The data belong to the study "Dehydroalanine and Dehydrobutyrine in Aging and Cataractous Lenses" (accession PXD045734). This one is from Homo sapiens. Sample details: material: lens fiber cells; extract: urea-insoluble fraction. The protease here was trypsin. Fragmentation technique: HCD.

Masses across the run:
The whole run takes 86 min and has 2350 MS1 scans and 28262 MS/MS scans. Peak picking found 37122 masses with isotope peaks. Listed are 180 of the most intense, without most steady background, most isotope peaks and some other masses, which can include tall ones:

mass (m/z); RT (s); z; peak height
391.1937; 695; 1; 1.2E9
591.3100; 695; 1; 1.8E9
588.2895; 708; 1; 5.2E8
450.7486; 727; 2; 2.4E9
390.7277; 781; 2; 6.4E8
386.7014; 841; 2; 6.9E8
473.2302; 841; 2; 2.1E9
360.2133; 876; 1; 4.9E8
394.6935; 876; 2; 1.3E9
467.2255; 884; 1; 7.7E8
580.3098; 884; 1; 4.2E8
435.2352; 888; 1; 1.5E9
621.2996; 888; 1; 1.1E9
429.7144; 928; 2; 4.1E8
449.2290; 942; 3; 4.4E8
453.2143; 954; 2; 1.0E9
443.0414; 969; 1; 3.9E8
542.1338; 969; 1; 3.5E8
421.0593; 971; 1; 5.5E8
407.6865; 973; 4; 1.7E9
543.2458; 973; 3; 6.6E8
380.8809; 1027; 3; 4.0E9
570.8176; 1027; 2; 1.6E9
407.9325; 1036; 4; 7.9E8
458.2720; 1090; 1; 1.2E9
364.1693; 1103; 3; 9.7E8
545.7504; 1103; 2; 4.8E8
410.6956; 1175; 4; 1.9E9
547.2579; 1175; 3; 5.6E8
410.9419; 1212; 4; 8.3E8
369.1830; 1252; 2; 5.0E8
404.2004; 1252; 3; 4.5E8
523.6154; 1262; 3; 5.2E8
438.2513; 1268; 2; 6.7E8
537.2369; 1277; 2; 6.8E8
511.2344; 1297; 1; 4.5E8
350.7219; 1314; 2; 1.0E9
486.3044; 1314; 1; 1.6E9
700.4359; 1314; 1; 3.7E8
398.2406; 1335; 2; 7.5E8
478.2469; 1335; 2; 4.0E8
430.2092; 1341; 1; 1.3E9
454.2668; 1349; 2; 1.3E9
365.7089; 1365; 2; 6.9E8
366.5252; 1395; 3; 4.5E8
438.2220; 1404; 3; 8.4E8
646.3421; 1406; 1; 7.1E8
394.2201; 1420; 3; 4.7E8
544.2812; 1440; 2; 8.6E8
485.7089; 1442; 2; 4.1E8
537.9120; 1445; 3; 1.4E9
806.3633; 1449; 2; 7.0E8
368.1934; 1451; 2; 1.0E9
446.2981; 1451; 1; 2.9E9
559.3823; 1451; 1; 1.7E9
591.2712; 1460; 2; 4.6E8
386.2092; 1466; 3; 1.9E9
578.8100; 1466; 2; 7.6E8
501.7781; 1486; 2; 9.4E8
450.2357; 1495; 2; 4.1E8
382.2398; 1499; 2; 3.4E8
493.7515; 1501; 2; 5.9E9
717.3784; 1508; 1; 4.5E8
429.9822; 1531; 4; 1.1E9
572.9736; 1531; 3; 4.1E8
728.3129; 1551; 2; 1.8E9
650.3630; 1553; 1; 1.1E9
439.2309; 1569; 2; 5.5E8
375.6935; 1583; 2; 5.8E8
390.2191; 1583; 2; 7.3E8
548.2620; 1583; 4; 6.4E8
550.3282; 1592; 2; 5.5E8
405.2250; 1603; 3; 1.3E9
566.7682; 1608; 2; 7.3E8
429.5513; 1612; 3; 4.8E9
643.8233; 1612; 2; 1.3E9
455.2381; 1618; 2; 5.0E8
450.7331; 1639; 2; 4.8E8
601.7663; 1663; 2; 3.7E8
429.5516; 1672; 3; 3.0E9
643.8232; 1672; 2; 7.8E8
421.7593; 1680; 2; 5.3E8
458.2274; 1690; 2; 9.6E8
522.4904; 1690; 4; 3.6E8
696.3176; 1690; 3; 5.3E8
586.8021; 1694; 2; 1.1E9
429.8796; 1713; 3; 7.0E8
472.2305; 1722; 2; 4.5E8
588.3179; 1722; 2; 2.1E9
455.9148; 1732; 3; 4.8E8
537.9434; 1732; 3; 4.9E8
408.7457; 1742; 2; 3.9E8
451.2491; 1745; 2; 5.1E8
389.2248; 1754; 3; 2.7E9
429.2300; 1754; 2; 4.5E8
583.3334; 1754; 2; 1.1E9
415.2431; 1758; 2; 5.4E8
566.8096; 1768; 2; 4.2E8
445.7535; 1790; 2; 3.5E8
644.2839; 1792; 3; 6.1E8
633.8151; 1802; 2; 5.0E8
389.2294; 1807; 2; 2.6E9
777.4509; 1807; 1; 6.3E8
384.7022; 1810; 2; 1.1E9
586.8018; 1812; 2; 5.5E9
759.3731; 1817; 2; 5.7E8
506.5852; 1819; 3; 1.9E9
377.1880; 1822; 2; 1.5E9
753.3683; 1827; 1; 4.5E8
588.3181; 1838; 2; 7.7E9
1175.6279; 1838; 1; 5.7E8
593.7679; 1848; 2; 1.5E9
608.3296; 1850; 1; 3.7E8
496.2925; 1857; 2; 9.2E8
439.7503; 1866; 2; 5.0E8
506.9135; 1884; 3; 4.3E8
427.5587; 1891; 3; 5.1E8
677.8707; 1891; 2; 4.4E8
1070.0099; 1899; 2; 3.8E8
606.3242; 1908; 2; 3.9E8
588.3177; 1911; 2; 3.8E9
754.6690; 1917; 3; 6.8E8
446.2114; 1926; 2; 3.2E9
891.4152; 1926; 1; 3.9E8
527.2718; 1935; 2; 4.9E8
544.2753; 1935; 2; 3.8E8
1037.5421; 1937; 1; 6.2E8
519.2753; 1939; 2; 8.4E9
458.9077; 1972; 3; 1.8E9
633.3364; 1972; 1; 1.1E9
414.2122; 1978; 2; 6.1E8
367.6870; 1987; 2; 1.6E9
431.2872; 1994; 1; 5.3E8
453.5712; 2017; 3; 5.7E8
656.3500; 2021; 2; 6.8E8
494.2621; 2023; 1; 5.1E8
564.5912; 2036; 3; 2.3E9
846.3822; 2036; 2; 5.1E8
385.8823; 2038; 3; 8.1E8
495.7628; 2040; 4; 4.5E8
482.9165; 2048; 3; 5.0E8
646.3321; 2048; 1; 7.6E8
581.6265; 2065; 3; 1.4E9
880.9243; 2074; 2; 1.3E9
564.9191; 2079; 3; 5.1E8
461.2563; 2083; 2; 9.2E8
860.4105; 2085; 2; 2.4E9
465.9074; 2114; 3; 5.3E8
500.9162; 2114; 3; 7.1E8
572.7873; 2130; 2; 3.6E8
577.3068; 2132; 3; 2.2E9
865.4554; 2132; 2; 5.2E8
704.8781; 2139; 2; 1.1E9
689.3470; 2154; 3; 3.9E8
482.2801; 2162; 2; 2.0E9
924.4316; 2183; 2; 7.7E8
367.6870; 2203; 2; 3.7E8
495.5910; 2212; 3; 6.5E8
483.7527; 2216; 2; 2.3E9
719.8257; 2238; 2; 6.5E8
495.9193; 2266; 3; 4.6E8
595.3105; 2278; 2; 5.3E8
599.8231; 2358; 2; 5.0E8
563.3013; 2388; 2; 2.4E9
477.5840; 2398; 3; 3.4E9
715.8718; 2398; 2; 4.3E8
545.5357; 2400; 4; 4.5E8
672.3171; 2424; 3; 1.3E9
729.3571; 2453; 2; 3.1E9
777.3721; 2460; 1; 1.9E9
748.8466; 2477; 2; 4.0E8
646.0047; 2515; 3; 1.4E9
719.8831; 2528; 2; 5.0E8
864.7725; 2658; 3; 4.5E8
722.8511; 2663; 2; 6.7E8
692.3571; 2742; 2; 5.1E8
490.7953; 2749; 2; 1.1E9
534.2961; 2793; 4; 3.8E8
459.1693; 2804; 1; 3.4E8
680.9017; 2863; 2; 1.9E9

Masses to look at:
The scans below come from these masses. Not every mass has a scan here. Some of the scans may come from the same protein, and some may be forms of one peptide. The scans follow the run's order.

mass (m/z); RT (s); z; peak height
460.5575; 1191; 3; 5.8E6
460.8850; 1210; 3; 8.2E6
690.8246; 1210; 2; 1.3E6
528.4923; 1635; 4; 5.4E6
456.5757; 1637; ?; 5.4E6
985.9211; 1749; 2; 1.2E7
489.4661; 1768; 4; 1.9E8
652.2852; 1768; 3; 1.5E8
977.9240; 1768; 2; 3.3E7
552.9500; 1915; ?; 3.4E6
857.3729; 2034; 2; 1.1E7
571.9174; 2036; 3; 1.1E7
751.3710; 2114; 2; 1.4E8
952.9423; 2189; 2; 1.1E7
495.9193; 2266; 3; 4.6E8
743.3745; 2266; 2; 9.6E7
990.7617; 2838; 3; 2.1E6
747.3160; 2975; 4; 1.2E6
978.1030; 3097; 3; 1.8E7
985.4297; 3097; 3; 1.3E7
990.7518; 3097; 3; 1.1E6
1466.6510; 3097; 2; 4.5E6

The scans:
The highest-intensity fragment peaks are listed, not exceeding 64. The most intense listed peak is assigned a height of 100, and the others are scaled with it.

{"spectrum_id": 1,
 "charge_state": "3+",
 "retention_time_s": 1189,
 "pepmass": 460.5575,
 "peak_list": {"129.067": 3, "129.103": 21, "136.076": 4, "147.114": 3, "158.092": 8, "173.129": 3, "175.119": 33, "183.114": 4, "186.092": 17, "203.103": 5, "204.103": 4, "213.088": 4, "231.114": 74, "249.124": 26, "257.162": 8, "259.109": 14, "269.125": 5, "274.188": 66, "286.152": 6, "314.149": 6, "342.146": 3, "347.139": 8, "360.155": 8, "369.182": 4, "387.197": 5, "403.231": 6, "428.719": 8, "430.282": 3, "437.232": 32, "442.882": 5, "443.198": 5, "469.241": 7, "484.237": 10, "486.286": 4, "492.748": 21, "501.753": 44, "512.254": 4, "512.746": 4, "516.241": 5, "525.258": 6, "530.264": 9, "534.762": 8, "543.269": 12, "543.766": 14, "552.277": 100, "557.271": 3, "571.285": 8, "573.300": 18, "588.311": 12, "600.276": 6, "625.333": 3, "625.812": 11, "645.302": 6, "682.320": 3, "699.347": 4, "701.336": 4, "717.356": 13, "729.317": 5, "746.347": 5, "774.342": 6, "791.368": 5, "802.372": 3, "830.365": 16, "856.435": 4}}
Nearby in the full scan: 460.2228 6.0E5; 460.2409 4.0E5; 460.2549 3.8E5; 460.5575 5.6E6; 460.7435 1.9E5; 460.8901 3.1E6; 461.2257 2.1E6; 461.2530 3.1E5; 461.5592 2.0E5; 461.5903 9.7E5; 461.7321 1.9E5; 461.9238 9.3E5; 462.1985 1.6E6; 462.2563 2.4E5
Peak labels: y1 at 175.12, y2 at 274.19, y3 at 403.23, y5 at 588.31, y6 at 717.36, y7 2+ at 437.23, y8 2+ at 501.75, y9 2+ at 552.28, y10 2+ at 625.81, y1-NH3 at 158.09, y2-NH3 at 257.16, y5-NH3 at 571.29, y6-H2O at 699.35, y7-NH3 at 856.44, y7-NH3 2+ at 428.72, y8-H2O 2+ at 492.75, y9-H2O 2+ at 543.27, y9-NH3 2+ at 543.77, b2-H2O at 259.11, b3-H2O at 360.16, b5-H2O at 645.30, b6-H2O at 774.34, a2 at 249.12, int ER at 286.15, int TER at 387.20, int TERE at 516.24
Potential peptides: {"EFTEREQGEVR": "99%"}
Source protein: Ubiquitin carboxyl-terminal hydrolase isozyme L1 (UCHL1, P09936)

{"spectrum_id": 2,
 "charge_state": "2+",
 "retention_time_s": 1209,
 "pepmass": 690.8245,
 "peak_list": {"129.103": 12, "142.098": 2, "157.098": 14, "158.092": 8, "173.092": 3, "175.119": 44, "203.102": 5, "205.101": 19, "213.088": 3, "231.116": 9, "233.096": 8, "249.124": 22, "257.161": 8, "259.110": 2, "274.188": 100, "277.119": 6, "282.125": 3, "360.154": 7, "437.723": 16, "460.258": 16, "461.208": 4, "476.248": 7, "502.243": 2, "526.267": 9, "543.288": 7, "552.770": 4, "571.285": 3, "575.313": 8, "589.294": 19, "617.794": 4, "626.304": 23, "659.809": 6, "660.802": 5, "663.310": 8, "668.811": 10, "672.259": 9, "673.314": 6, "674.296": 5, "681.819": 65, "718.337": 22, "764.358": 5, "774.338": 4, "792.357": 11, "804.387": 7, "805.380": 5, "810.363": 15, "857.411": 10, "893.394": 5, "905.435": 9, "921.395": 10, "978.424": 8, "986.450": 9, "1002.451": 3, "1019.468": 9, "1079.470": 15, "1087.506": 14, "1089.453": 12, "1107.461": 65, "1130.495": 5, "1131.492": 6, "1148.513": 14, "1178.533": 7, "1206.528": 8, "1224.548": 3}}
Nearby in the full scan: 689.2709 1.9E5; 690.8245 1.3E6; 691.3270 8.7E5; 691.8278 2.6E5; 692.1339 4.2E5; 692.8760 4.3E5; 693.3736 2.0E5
Compared with scan 1, the neutral mass is about 0.98 Da heavier. Recurring here: that scan's y1 and y2. Shifted by that mass, divided by the ion's charge: scan 1's y5 to 589.29, y6 to 718.34, y7 2+ to 437.72, y8 2+ to 502.24, y9 2+ to 552.77.
Peak labels: y1 at 175.12, y2 at 274.19, y5 at 589.29, y6 at 718.34, y7 2+ at 437.72, y8 2+ at 502.24, y9 2+ at 552.77, y10 2+ at 626.30, b2 at 277.12, b5 at 663.31, b6 at 792.36, b7 at 921.40, b8 at 978.42, b9 at 1107.46, b10 at 1206.53, y1-NH3 at 158.09, y2-NH3 at 257.16, y5-H2O at 571.29, y7-NH3 at 857.41, y8-NH3 at 986.45, y9-NH3 at 1087.51, y10-NH3 2+ at 617.79, b2-H2O at 259.11, b3-H2O at 360.15, b6-H2O at 774.34, b9-H2O at 1089.45, a2 at 249.12, a6 at 764.36, a9 at 1079.47, a10 at 1178.53, precursor-H2O 2+ at 681.82
Potential peptides: {"EFTEREQ[Deamidated]GEVR": "99%"}
Source protein: Ubiquitin carboxyl-terminal hydrolase isozyme L1 (UCHL1, P09936)

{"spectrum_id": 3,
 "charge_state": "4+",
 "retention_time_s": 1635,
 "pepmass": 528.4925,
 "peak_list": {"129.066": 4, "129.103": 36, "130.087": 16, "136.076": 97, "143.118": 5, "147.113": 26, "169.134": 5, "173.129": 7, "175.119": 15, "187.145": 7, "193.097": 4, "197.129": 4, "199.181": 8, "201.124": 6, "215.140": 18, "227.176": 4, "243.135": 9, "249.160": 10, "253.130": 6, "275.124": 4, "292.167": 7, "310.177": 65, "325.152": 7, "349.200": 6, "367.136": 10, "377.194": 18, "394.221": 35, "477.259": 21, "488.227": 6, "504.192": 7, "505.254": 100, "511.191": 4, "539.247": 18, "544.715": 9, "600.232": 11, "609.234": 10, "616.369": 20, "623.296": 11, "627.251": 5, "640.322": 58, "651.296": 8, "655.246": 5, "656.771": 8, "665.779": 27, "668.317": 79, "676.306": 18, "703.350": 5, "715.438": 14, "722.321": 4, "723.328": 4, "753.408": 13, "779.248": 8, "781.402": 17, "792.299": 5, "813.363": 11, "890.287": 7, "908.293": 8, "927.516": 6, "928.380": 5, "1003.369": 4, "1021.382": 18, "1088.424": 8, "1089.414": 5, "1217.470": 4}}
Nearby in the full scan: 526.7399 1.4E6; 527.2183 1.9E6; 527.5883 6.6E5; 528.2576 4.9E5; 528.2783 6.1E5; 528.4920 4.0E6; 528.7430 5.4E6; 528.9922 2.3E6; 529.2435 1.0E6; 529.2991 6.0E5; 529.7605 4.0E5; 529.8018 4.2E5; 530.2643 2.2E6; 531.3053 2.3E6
Peak labels: y1 at 147.11, y2 at 310.18, y5 at 539.25, y6 at 676.31, y7 at 813.36, y9 at 1088.42, y9 2+ at 544.72, y10 at 1217.47, y10 2+ at 609.23, y11 2+ at 665.78, y12 2+ at 722.32, b3 at 377.19, b4 at 505.25, b4 2+ at 253.13, b5 at 668.32, b6 at 781.40, y1-H2O at 129.10, y1-NH3 at 130.09, y2-H2O at 292.17, y10-H2O 2+ at 600.23, y11-H2O 2+ at 656.77, b4-NH3 at 488.23, b5-NH3 at 651.30, a3 at 349.20, a4 at 477.26, a5 at 640.32, a6 at 753.41, int IL-CO at 199.18, int LE-CO at 215.14, int IL at 227.18, int LE at 243.14, int HH at 275.12, int HGGD at 367.14, imm(Y) at 136.08
Potential peptides: {"RGYQYILEC[Carbamidomethyl]DHHGGDYK": "99%"}
Source protein: Beta-crystallin A3 (CRYBA1, P05813)

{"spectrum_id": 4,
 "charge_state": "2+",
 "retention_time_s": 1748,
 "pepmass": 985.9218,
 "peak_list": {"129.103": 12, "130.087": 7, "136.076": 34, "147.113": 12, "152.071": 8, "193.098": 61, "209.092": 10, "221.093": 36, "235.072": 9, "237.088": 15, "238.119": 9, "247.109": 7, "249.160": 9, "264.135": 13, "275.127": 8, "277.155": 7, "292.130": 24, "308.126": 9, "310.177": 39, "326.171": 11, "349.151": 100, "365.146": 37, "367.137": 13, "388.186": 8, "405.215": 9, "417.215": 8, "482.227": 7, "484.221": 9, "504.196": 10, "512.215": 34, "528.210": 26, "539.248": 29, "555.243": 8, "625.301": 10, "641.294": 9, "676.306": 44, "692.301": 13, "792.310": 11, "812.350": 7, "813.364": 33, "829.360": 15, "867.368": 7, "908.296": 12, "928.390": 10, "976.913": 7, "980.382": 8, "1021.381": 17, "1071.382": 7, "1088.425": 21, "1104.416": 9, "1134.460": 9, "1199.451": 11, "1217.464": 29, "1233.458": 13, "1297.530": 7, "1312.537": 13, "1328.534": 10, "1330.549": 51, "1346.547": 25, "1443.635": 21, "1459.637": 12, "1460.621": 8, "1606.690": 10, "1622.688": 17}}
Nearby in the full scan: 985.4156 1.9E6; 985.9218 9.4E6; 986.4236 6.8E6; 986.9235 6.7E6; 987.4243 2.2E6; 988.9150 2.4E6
Peak labels: nothing assigned
Potential peptides: unidentified

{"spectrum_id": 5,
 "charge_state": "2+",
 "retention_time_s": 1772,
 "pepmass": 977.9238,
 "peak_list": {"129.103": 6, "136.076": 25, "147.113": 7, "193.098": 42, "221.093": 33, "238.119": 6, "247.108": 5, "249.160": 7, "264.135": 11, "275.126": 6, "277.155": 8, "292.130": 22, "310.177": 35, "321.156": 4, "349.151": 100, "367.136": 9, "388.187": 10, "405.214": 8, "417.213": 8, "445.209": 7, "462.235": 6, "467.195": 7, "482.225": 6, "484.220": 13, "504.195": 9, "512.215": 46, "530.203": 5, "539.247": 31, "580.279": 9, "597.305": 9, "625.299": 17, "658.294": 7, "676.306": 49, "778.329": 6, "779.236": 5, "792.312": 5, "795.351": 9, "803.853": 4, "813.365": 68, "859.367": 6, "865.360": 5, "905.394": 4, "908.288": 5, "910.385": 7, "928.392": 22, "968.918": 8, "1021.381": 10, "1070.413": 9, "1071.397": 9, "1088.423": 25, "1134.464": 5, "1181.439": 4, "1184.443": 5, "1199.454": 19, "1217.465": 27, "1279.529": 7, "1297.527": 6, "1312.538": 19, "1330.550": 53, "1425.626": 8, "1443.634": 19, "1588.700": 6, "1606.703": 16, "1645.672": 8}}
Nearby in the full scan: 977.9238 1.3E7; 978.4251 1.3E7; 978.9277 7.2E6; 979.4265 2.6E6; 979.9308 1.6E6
Against scan 3, the neutral mass is about 156.11 Da lighter. The peaks in common include that scan's y1, y2, y5, y6, y7, y9 and y10. Shifted by that mass: scan 3's b3 to 221.09 (b2 here), b4 to 349.15 (b3 here), b5 to 512.22 (b4 here), b6 to 625.30 (b5 here).
Peak labels: y1 at 147.11, y2 at 310.18, y4 at 482.23, y5 at 539.25, y6 at 676.31, y7 at 813.37, y8 at 928.39, y9 at 1088.42, y10 at 1217.47, y11 at 1330.55, y12 at 1443.63, y13 at 1606.70, y13 2+ at 803.85, b2 at 221.09, b3 at 349.15, b4 at 512.22, b5 at 625.30, b14 at 1645.67, y1-H2O at 129.10, y6-H2O at 658.29, y7-H2O at 795.35, y8-H2O at 910.39, y9-H2O at 1070.41, y9-NH3 at 1071.40, y10-H2O at 1199.45, y11-H2O at 1312.54, y12-H2O at 1425.63, y13-H2O at 1588.70, y14-NH3 2+ at 859.37, a2 at 193.10, a3 at 321.16, a4 at 484.22, a5 at 597.31, precursor-H2O 2+ at 968.92, int YI-CO at 249.16, int YQ-CO at 264.14, int HH at 275.13, int YI at 277.16, int YQ at 292.13, int HGGD at 367.14, int QYI at 405.21, imm(Y) at 136.08
Potential peptides: {"GYQYILEC[Carbamidomethyl]DHHGGDYK": "99%"}
Source protein: Beta-crystallin A3 (CRYBA1, P05813)

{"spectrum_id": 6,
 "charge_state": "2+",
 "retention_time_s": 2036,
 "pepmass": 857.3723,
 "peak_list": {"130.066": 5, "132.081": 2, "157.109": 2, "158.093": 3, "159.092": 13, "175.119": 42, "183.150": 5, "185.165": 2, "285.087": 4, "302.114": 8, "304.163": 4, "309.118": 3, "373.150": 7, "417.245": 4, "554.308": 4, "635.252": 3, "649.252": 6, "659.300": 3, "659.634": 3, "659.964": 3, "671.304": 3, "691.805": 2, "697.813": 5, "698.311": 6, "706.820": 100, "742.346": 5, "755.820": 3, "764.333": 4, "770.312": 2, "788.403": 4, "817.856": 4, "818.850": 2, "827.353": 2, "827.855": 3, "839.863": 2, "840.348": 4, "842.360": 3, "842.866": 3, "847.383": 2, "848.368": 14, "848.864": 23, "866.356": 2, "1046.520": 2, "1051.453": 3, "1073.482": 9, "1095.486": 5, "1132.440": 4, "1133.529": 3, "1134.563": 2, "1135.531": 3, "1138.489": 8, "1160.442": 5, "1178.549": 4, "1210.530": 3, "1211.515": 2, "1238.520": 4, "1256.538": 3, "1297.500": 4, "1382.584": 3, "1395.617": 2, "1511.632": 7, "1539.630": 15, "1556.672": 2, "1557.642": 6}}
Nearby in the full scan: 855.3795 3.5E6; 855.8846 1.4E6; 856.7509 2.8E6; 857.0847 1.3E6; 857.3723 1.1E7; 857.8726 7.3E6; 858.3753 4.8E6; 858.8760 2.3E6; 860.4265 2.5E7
Peak labels: nothing assigned
Potential peptides: not identified

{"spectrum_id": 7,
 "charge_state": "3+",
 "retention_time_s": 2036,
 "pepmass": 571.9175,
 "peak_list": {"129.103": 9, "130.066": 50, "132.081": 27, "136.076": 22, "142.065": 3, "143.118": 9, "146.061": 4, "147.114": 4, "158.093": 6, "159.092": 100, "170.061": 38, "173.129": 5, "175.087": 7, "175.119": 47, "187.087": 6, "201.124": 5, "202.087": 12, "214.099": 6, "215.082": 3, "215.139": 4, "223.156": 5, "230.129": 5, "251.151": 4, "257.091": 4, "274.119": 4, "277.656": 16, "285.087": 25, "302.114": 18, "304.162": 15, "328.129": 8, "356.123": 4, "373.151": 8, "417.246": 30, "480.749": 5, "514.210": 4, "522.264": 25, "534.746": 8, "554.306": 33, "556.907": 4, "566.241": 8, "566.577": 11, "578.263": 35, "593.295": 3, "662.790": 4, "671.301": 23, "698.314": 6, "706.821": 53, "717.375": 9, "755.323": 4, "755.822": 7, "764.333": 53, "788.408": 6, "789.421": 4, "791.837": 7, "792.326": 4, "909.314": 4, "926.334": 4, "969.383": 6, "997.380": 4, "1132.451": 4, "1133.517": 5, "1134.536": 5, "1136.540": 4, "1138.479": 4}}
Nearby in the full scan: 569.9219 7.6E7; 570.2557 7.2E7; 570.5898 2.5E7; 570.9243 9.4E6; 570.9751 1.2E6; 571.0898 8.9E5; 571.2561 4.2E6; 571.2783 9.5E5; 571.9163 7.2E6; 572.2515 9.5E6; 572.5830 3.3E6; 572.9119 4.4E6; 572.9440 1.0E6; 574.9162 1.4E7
Peak labels: nothing assigned
Potential peptides: unassigned

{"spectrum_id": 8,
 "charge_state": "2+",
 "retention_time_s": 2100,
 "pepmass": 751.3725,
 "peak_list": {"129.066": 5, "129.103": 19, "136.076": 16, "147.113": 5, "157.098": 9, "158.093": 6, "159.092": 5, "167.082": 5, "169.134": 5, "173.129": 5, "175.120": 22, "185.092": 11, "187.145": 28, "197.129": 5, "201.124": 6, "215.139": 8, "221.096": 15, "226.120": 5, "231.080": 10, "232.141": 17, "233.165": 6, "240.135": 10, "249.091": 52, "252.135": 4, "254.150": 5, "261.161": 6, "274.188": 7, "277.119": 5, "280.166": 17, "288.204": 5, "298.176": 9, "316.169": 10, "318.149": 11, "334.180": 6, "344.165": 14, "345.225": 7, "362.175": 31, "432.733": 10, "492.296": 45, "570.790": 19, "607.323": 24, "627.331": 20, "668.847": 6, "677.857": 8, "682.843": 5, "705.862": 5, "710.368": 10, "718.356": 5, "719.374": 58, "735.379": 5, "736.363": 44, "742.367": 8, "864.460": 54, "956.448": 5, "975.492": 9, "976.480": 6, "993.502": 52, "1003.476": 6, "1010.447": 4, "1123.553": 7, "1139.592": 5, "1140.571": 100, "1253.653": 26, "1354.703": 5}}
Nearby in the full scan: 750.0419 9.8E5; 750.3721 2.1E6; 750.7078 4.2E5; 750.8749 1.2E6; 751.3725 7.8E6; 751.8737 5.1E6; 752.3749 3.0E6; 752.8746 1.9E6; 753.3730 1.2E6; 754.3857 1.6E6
Peak labels: y1 at 175.12, y2 at 232.14, y3 at 345.23, y4 at 492.30, y5 at 607.32, y6 at 736.36, y7 at 864.46, y7 2+ at 432.73, y8 at 993.50, y9 at 1140.57, y9 2+ at 570.79, y10 at 1253.65, y10 2+ at 627.33, y11 at 1354.70, y11 2+ at 677.86, b2 at 249.09, b3 at 362.18, b8 at 1010.45, y1-NH3 at 158.09, y6-H2O at 718.36, y8-H2O at 975.49, y8-NH3 at 976.48, y9-NH3 at 1123.55, y11-H2O 2+ at 668.85, b2-CH4SO at 185.09, b2-H2O at 231.08, b3-CH4SO at 298.18, b3-H2O at 344.17, a2 at 221.10, a3 at 334.18, precursor-CH4SO 2+ at 719.37, precursor-H2O 2+ at 742.37, int TI-CO at 187.15, int TI-H2O at 197.13, int TI at 215.14, int IF-CO at 233.17, int IF at 261.16, int FE at 277.12
Potential peptides: {"M[Oxidation]TIFEKEN[Deamidated]FIGR": "99%"}
Source protein: Beta-crystallin A3 (CRYBA1, P05813)

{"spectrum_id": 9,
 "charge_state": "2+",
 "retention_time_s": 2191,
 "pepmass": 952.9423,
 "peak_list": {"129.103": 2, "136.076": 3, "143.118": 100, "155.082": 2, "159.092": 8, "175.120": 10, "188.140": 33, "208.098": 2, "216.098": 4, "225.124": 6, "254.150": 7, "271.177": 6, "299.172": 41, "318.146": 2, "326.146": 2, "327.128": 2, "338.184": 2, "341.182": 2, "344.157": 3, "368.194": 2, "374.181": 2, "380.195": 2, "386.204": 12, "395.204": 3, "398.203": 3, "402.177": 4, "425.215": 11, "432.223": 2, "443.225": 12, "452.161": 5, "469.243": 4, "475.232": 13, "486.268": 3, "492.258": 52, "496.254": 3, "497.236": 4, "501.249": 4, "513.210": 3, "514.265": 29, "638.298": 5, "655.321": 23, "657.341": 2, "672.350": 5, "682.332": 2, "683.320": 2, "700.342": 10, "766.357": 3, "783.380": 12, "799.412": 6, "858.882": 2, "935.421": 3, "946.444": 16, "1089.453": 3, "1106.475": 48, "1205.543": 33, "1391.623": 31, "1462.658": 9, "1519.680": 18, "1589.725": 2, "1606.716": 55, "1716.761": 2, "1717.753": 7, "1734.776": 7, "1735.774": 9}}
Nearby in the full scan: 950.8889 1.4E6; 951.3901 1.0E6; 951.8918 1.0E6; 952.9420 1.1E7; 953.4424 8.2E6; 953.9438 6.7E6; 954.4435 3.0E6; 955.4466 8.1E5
Peak labels: y1 at 175.12, y2 at 338.18, y3 at 395.20, y4 at 492.26, y5 at 655.32, y6 at 783.38, y7 at 946.44, y8 at 1106.48, y9 at 1205.54, y10 at 1391.62, y11 at 1462.66, y12 at 1519.68, y13 at 1606.72, y14 at 1734.78, b2 at 299.17, b3 at 386.20, b4 at 443.23, b5 at 514.27, b6 at 700.34, b7 at 799.41, y4-NH3 at 475.23, y5-NH3 at 638.30, y6-NH3 at 766.36, y8-NH3 at 1089.45, y14-H2O at 1716.76, y14-NH3 at 1717.75, y14-H2O 2+ at 858.88, b3-H2O at 368.19, b4-H2O at 425.22, b5-H2O at 496.25, b5-NH3 at 497.24, b6-H2O at 682.33, b6-NH3 at 683.32, a1 at 143.12, a2 at 271.18, a5 at 486.27, a6 at 672.35, int PG at 155.08, int QS at 216.10, int YPG at 318.15, int QSGA at 344.16, int SGAW at 402.18, int C[Carbamidomethyl]YQ at 452.16, imm(Y) at 136.08, imm(W) at 159.09, y14 isotope at 1735.77
Potential peptides: {"[Carbamidomethyl]-IQSGAWVC[Carbamidomethyl]YQYPGYR": "75%"}
Source protein: Beta-crystallin A3 (CRYBA1, P05813), if the peptide is right

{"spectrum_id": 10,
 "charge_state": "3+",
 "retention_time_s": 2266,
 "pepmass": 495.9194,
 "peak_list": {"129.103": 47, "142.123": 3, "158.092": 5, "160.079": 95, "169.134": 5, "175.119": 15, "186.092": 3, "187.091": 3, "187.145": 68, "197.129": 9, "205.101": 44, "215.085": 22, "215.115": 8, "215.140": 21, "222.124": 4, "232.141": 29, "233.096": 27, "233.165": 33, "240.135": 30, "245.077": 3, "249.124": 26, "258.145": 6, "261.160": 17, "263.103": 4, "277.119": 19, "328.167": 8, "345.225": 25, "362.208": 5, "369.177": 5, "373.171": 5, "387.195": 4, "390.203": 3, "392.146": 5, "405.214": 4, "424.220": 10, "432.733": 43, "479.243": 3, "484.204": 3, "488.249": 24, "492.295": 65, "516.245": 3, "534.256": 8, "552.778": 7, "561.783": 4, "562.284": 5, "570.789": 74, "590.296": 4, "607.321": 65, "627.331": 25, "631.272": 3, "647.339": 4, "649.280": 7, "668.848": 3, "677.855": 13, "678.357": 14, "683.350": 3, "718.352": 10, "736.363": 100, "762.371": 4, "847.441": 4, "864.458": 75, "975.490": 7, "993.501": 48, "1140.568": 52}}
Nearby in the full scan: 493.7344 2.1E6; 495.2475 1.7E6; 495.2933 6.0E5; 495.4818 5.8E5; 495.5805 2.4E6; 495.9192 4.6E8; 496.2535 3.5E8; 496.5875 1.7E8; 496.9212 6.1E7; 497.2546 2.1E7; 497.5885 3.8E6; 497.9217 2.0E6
Relative to scan 8, this peptide measures about 15.99 Da lighter. Shared peaks include scan 8's y6, y7, y7 2+, y8, y9, y9 2+, y10 2+ and y11 2+. Shifted by that mass: scan 8's b2 to 233.10.
Peak labels: y1 at 175.12, y2 at 232.14, y3 at 345.23, y4 at 492.30, y5 at 607.32, y6 at 736.36, y7 at 864.46, y7 2+ at 432.73, y8 at 993.50, y9 at 1140.57, y9 2+ at 570.79, y10 2+ at 627.33, y11 2+ at 677.86, b2 at 233.10, y1-NH3 at 158.09, y2-NH3 at 215.12, y5-NH3 at 590.30, y6-H2O at 718.35, y7-NH3 2+ at 424.22, y8-H2O at 975.49, y8-H2O 2+ at 488.25, y9-H2O 2+ at 561.78, y11-H2O 2+ at 668.85, b2-H2O at 215.09, b3-H2O at 328.17, a2 at 205.10, int TI-CO at 187.15, int TI-H2O at 197.13, int TI at 215.14, int IF-CO at 233.17, int EK-H2O at 240.14, int EN[Deamidated] at 245.08, int FE-CO at 249.12, int EK at 258.15, int IF at 261.16, int N[Deamidated]F at 263.10, int FE at 277.12, int TIF at 362.21, int KEN[Deamidated] at 373.17, int IFE at 390.20, int EN[Deamidated]F at 392.15, int FEK at 405.21, int FEKE at 534.26, y9-H2O 2+ isotope at 562.28, y11 2+ isotope at 678.36
Potential peptides: {"MTIFEKEN[Deamidated]FIGR": "99%"}
Source protein: Beta-crystallin A3 (CRYBA1, P05813)

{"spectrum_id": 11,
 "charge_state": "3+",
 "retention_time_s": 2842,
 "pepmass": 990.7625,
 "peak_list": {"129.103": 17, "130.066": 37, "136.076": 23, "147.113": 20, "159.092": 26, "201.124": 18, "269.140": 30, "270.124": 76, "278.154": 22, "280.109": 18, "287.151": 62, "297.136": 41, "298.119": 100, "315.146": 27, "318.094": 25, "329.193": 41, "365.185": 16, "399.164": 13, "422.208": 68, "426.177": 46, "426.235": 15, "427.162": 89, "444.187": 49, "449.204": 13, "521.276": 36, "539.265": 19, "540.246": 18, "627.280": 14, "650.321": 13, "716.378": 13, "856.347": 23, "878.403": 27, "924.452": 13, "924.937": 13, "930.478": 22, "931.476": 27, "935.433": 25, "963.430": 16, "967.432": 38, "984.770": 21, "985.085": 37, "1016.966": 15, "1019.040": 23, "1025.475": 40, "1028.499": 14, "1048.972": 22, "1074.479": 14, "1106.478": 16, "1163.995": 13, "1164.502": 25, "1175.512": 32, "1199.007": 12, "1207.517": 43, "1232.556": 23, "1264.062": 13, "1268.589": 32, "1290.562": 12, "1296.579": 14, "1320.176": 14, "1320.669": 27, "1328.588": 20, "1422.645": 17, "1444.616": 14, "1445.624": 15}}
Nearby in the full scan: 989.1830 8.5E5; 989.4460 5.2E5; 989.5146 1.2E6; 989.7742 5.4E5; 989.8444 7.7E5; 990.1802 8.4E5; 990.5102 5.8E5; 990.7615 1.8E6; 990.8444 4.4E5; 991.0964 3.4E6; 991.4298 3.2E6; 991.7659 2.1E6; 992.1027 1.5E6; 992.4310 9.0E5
Peak labels: nothing assigned
Potential peptides: no reliable match

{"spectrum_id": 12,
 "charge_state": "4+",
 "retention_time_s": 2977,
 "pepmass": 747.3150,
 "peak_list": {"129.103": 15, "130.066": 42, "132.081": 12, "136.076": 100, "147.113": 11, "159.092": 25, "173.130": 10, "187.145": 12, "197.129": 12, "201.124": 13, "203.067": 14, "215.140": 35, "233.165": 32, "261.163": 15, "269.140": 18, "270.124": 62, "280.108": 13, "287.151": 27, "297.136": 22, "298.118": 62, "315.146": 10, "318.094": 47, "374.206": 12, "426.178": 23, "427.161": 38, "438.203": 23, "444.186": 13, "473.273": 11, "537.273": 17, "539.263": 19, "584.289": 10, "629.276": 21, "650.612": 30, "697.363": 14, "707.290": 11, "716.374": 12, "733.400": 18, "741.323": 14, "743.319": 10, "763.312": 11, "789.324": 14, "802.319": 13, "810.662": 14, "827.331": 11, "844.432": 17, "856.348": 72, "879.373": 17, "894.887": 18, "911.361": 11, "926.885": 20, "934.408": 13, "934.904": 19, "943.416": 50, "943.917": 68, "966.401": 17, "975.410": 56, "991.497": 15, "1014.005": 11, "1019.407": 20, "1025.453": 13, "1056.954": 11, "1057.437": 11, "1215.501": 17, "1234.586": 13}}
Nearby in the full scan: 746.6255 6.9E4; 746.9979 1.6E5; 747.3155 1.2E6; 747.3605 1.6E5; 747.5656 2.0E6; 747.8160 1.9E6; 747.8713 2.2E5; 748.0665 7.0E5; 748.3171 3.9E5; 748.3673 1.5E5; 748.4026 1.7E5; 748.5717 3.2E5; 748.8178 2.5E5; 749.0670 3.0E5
Peak labels: y1 at 147.11, y4 at 438.20, y5 at 537.27, y5 2+ at 269.14, y16 2+ at 926.89, y17 2+ at 975.41, y18 2+ at 1056.95, y21 2+ at 1215.50, b2 at 315.15, b3 at 444.19, y1-H2O at 129.10, y4-CH4SO at 374.21, y5-CH4SO at 473.27, y16-CH4SO 2+ at 894.89, y17-CH4SO 2+ at 943.42, y17-H2O 2+ at 966.40, b2-H2O at 297.14, b2-NH3 at 298.12, b3-H2O at 426.18, b3-NH3 at 427.16, b4-H2O at 539.26, b6-H2O at 741.32, b7-H2O at 856.35, b8-H2O at 1019.41, a2 at 287.15, int IS-CO at 173.13, int IS at 201.12, int SD at 203.07, int SDD at 318.09, imm(Y) at 136.08, imm(W) at 159.09, y17-CH4SO 2+ isotope at 943.92
Potential peptides: {"QWEISDDYPSLQAMGWFNNEVGSM[Oxidation]K, carrying a calcium ion in place of two protons (+37.947 Da) at an undetermined site": "40%"}
Source protein: Beta-crystallin A3 (CRYBA1, P05813), if the peptide is right

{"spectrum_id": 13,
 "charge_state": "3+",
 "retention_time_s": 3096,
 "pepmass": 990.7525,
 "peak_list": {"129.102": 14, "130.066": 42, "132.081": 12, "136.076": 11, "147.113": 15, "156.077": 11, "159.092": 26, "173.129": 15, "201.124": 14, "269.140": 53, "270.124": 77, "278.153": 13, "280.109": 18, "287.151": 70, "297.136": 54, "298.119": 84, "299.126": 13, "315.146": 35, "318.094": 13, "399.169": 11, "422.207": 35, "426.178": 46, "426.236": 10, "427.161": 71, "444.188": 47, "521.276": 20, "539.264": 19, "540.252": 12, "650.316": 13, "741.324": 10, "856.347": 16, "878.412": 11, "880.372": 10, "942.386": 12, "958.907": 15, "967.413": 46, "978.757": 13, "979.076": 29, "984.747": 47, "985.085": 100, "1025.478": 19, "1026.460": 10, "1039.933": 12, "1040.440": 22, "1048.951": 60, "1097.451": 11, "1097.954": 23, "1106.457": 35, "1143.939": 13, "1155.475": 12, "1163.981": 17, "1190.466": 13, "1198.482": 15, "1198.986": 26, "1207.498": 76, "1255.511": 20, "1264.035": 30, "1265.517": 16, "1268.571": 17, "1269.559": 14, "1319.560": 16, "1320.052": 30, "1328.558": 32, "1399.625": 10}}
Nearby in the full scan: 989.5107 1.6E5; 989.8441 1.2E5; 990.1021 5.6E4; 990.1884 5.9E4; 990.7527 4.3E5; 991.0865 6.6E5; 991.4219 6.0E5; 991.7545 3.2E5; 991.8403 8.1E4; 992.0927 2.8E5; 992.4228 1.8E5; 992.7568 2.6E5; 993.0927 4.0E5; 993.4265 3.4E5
Peak labels: nothing assigned
Potential peptides: no peptide assigned

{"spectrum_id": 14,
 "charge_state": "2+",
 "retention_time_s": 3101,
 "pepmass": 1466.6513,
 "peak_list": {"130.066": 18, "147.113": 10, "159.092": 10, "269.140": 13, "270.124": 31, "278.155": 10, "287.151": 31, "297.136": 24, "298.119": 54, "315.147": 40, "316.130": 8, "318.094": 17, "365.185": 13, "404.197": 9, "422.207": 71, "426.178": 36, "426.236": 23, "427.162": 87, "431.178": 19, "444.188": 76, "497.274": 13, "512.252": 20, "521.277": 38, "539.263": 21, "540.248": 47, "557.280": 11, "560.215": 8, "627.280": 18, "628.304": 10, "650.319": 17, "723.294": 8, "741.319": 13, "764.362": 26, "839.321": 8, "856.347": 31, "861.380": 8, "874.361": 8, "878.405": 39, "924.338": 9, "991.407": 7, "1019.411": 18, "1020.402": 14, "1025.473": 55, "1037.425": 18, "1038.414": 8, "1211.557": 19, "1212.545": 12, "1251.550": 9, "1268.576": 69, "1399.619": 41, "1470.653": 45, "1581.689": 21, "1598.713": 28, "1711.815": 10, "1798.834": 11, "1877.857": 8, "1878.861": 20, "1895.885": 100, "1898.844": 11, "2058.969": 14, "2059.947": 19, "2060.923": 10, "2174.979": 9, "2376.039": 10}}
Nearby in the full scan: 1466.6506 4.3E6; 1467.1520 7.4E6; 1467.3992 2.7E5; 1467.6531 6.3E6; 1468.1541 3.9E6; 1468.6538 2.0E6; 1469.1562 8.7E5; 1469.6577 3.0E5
Peak labels: y1 at 147.11, y2 at 278.16, y3 at 365.19, y4 at 422.21, y5 at 521.28, y6 at 650.32, y7 at 764.36, y8 at 878.41, y9 at 1025.47, y10 at 1211.56, y11 at 1268.58, y12 at 1399.62, y13 at 1470.65, y14 at 1598.71, y15 at 1711.82, y16 at 1798.83, y17 at 1895.89, y21 at 2376.04, b2 at 315.15, b3 at 444.19, b4 at 557.28, b7 at 874.36, b8 at 1037.43, y4-H2O at 404.20, y8-NH3 at 861.38, y11-NH3 at 1251.55, y14-NH3 at 1581.69, y17-H2O at 1877.86, y17-NH3 at 1878.86, b2-H2O at 297.14, b2-NH3 at 298.12, b3-H2O at 426.18, b3-NH3 at 427.16, b4-H2O at 539.26, b4-NH3 at 540.25, b5-NH3 at 627.28, b6-H2O at 741.32, b7-H2O at 856.35, b8-H2O at 1019.41, b8-NH3 at 1020.40, a2 at 287.15, int WE at 316.13, int SDD at 318.09, int PSLQ at 426.24, int ISDD at 431.18, int PSLQA at 497.27, imm(W) at 159.09
Potential peptides: {"QWEISDDYPSLQAMGWFNNEVGSMK": "99%"}
Source protein: Beta-crystallin A3 (CRYBA1, P05813)

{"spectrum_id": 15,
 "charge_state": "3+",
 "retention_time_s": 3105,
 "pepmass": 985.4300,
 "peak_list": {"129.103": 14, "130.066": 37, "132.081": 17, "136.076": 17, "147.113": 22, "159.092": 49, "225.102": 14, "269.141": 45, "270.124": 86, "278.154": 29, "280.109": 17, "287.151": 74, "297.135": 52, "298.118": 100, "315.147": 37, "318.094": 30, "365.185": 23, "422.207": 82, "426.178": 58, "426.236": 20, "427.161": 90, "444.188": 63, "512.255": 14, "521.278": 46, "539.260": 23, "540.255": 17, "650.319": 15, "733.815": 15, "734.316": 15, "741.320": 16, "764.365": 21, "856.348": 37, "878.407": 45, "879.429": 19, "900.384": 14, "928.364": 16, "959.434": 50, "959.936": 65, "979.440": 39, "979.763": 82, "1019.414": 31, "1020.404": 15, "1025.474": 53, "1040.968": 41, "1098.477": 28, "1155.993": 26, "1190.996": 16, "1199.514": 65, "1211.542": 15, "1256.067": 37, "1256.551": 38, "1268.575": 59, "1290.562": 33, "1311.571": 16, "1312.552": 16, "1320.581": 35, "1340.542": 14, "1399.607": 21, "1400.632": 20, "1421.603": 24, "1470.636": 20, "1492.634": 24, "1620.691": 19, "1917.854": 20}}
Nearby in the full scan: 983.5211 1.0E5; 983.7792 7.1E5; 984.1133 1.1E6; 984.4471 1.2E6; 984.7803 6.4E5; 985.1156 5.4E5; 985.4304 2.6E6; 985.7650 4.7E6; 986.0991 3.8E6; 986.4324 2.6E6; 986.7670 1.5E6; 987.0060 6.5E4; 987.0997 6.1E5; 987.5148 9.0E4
Peak labels: nothing assigned
Potential peptides: not identified

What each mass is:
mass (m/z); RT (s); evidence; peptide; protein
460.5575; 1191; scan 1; EFTEREQGEVR; UCHL1
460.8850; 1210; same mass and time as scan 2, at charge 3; EFTEREQ[Deamidated]GEVR; UCHL1
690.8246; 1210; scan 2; EFTEREQ[Deamidated]GEVR; UCHL1
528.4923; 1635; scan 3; RGYQYILEC[Carbamidomethyl]DHHGGDYK; CRYBA1
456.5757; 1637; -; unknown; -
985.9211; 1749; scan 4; unknown; -
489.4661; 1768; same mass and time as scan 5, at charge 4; GYQYILEC[Carbamidomethyl]DHHGGDYK; CRYBA1
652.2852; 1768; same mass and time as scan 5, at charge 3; GYQYILEC[Carbamidomethyl]DHHGGDYK; CRYBA1
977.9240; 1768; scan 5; GYQYILEC[Carbamidomethyl]DHHGGDYK; CRYBA1
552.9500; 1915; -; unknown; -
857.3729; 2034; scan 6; unknown; -
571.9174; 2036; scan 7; unknown; -
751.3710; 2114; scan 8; M[Oxidation]TIFEKEN[Deamidated]FIGR; CRYBA1
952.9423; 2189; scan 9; [Carbamidomethyl]-IQSGAWVC[Carbamidomethyl]YQYPGYR (uncertain); CRYBA1, if the peptide is right
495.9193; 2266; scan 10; MTIFEKEN[Deamidated]FIGR; CRYBA1
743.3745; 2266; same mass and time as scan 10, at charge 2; MTIFEKEN[Deamidated]FIGR; CRYBA1
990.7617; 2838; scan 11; unknown; -
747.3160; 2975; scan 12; QWEISDDYPSLQAMGWFNNEVGSM[Oxidation]K with a calcium ion in place of two protons (+37.947 Da); the site is not settled (only a guess); CRYBA1, if the peptide is right
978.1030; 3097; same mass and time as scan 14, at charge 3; QWEISDDYPSLQAMGWFNNEVGSMK; CRYBA1
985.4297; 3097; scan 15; unknown; -
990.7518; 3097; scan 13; unknown; -
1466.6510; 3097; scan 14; QWEISDDYPSLQAMGWFNNEVGSMK; CRYBA1

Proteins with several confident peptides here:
- Scans 3, 5, 8, 10 and 14: 4 peptides of Beta-crystallin A3 (CRYBA1, P05813). These scans cover residues 126-162 and 177-193 of its 215 residues. Scans 9 and 12 may belong here too.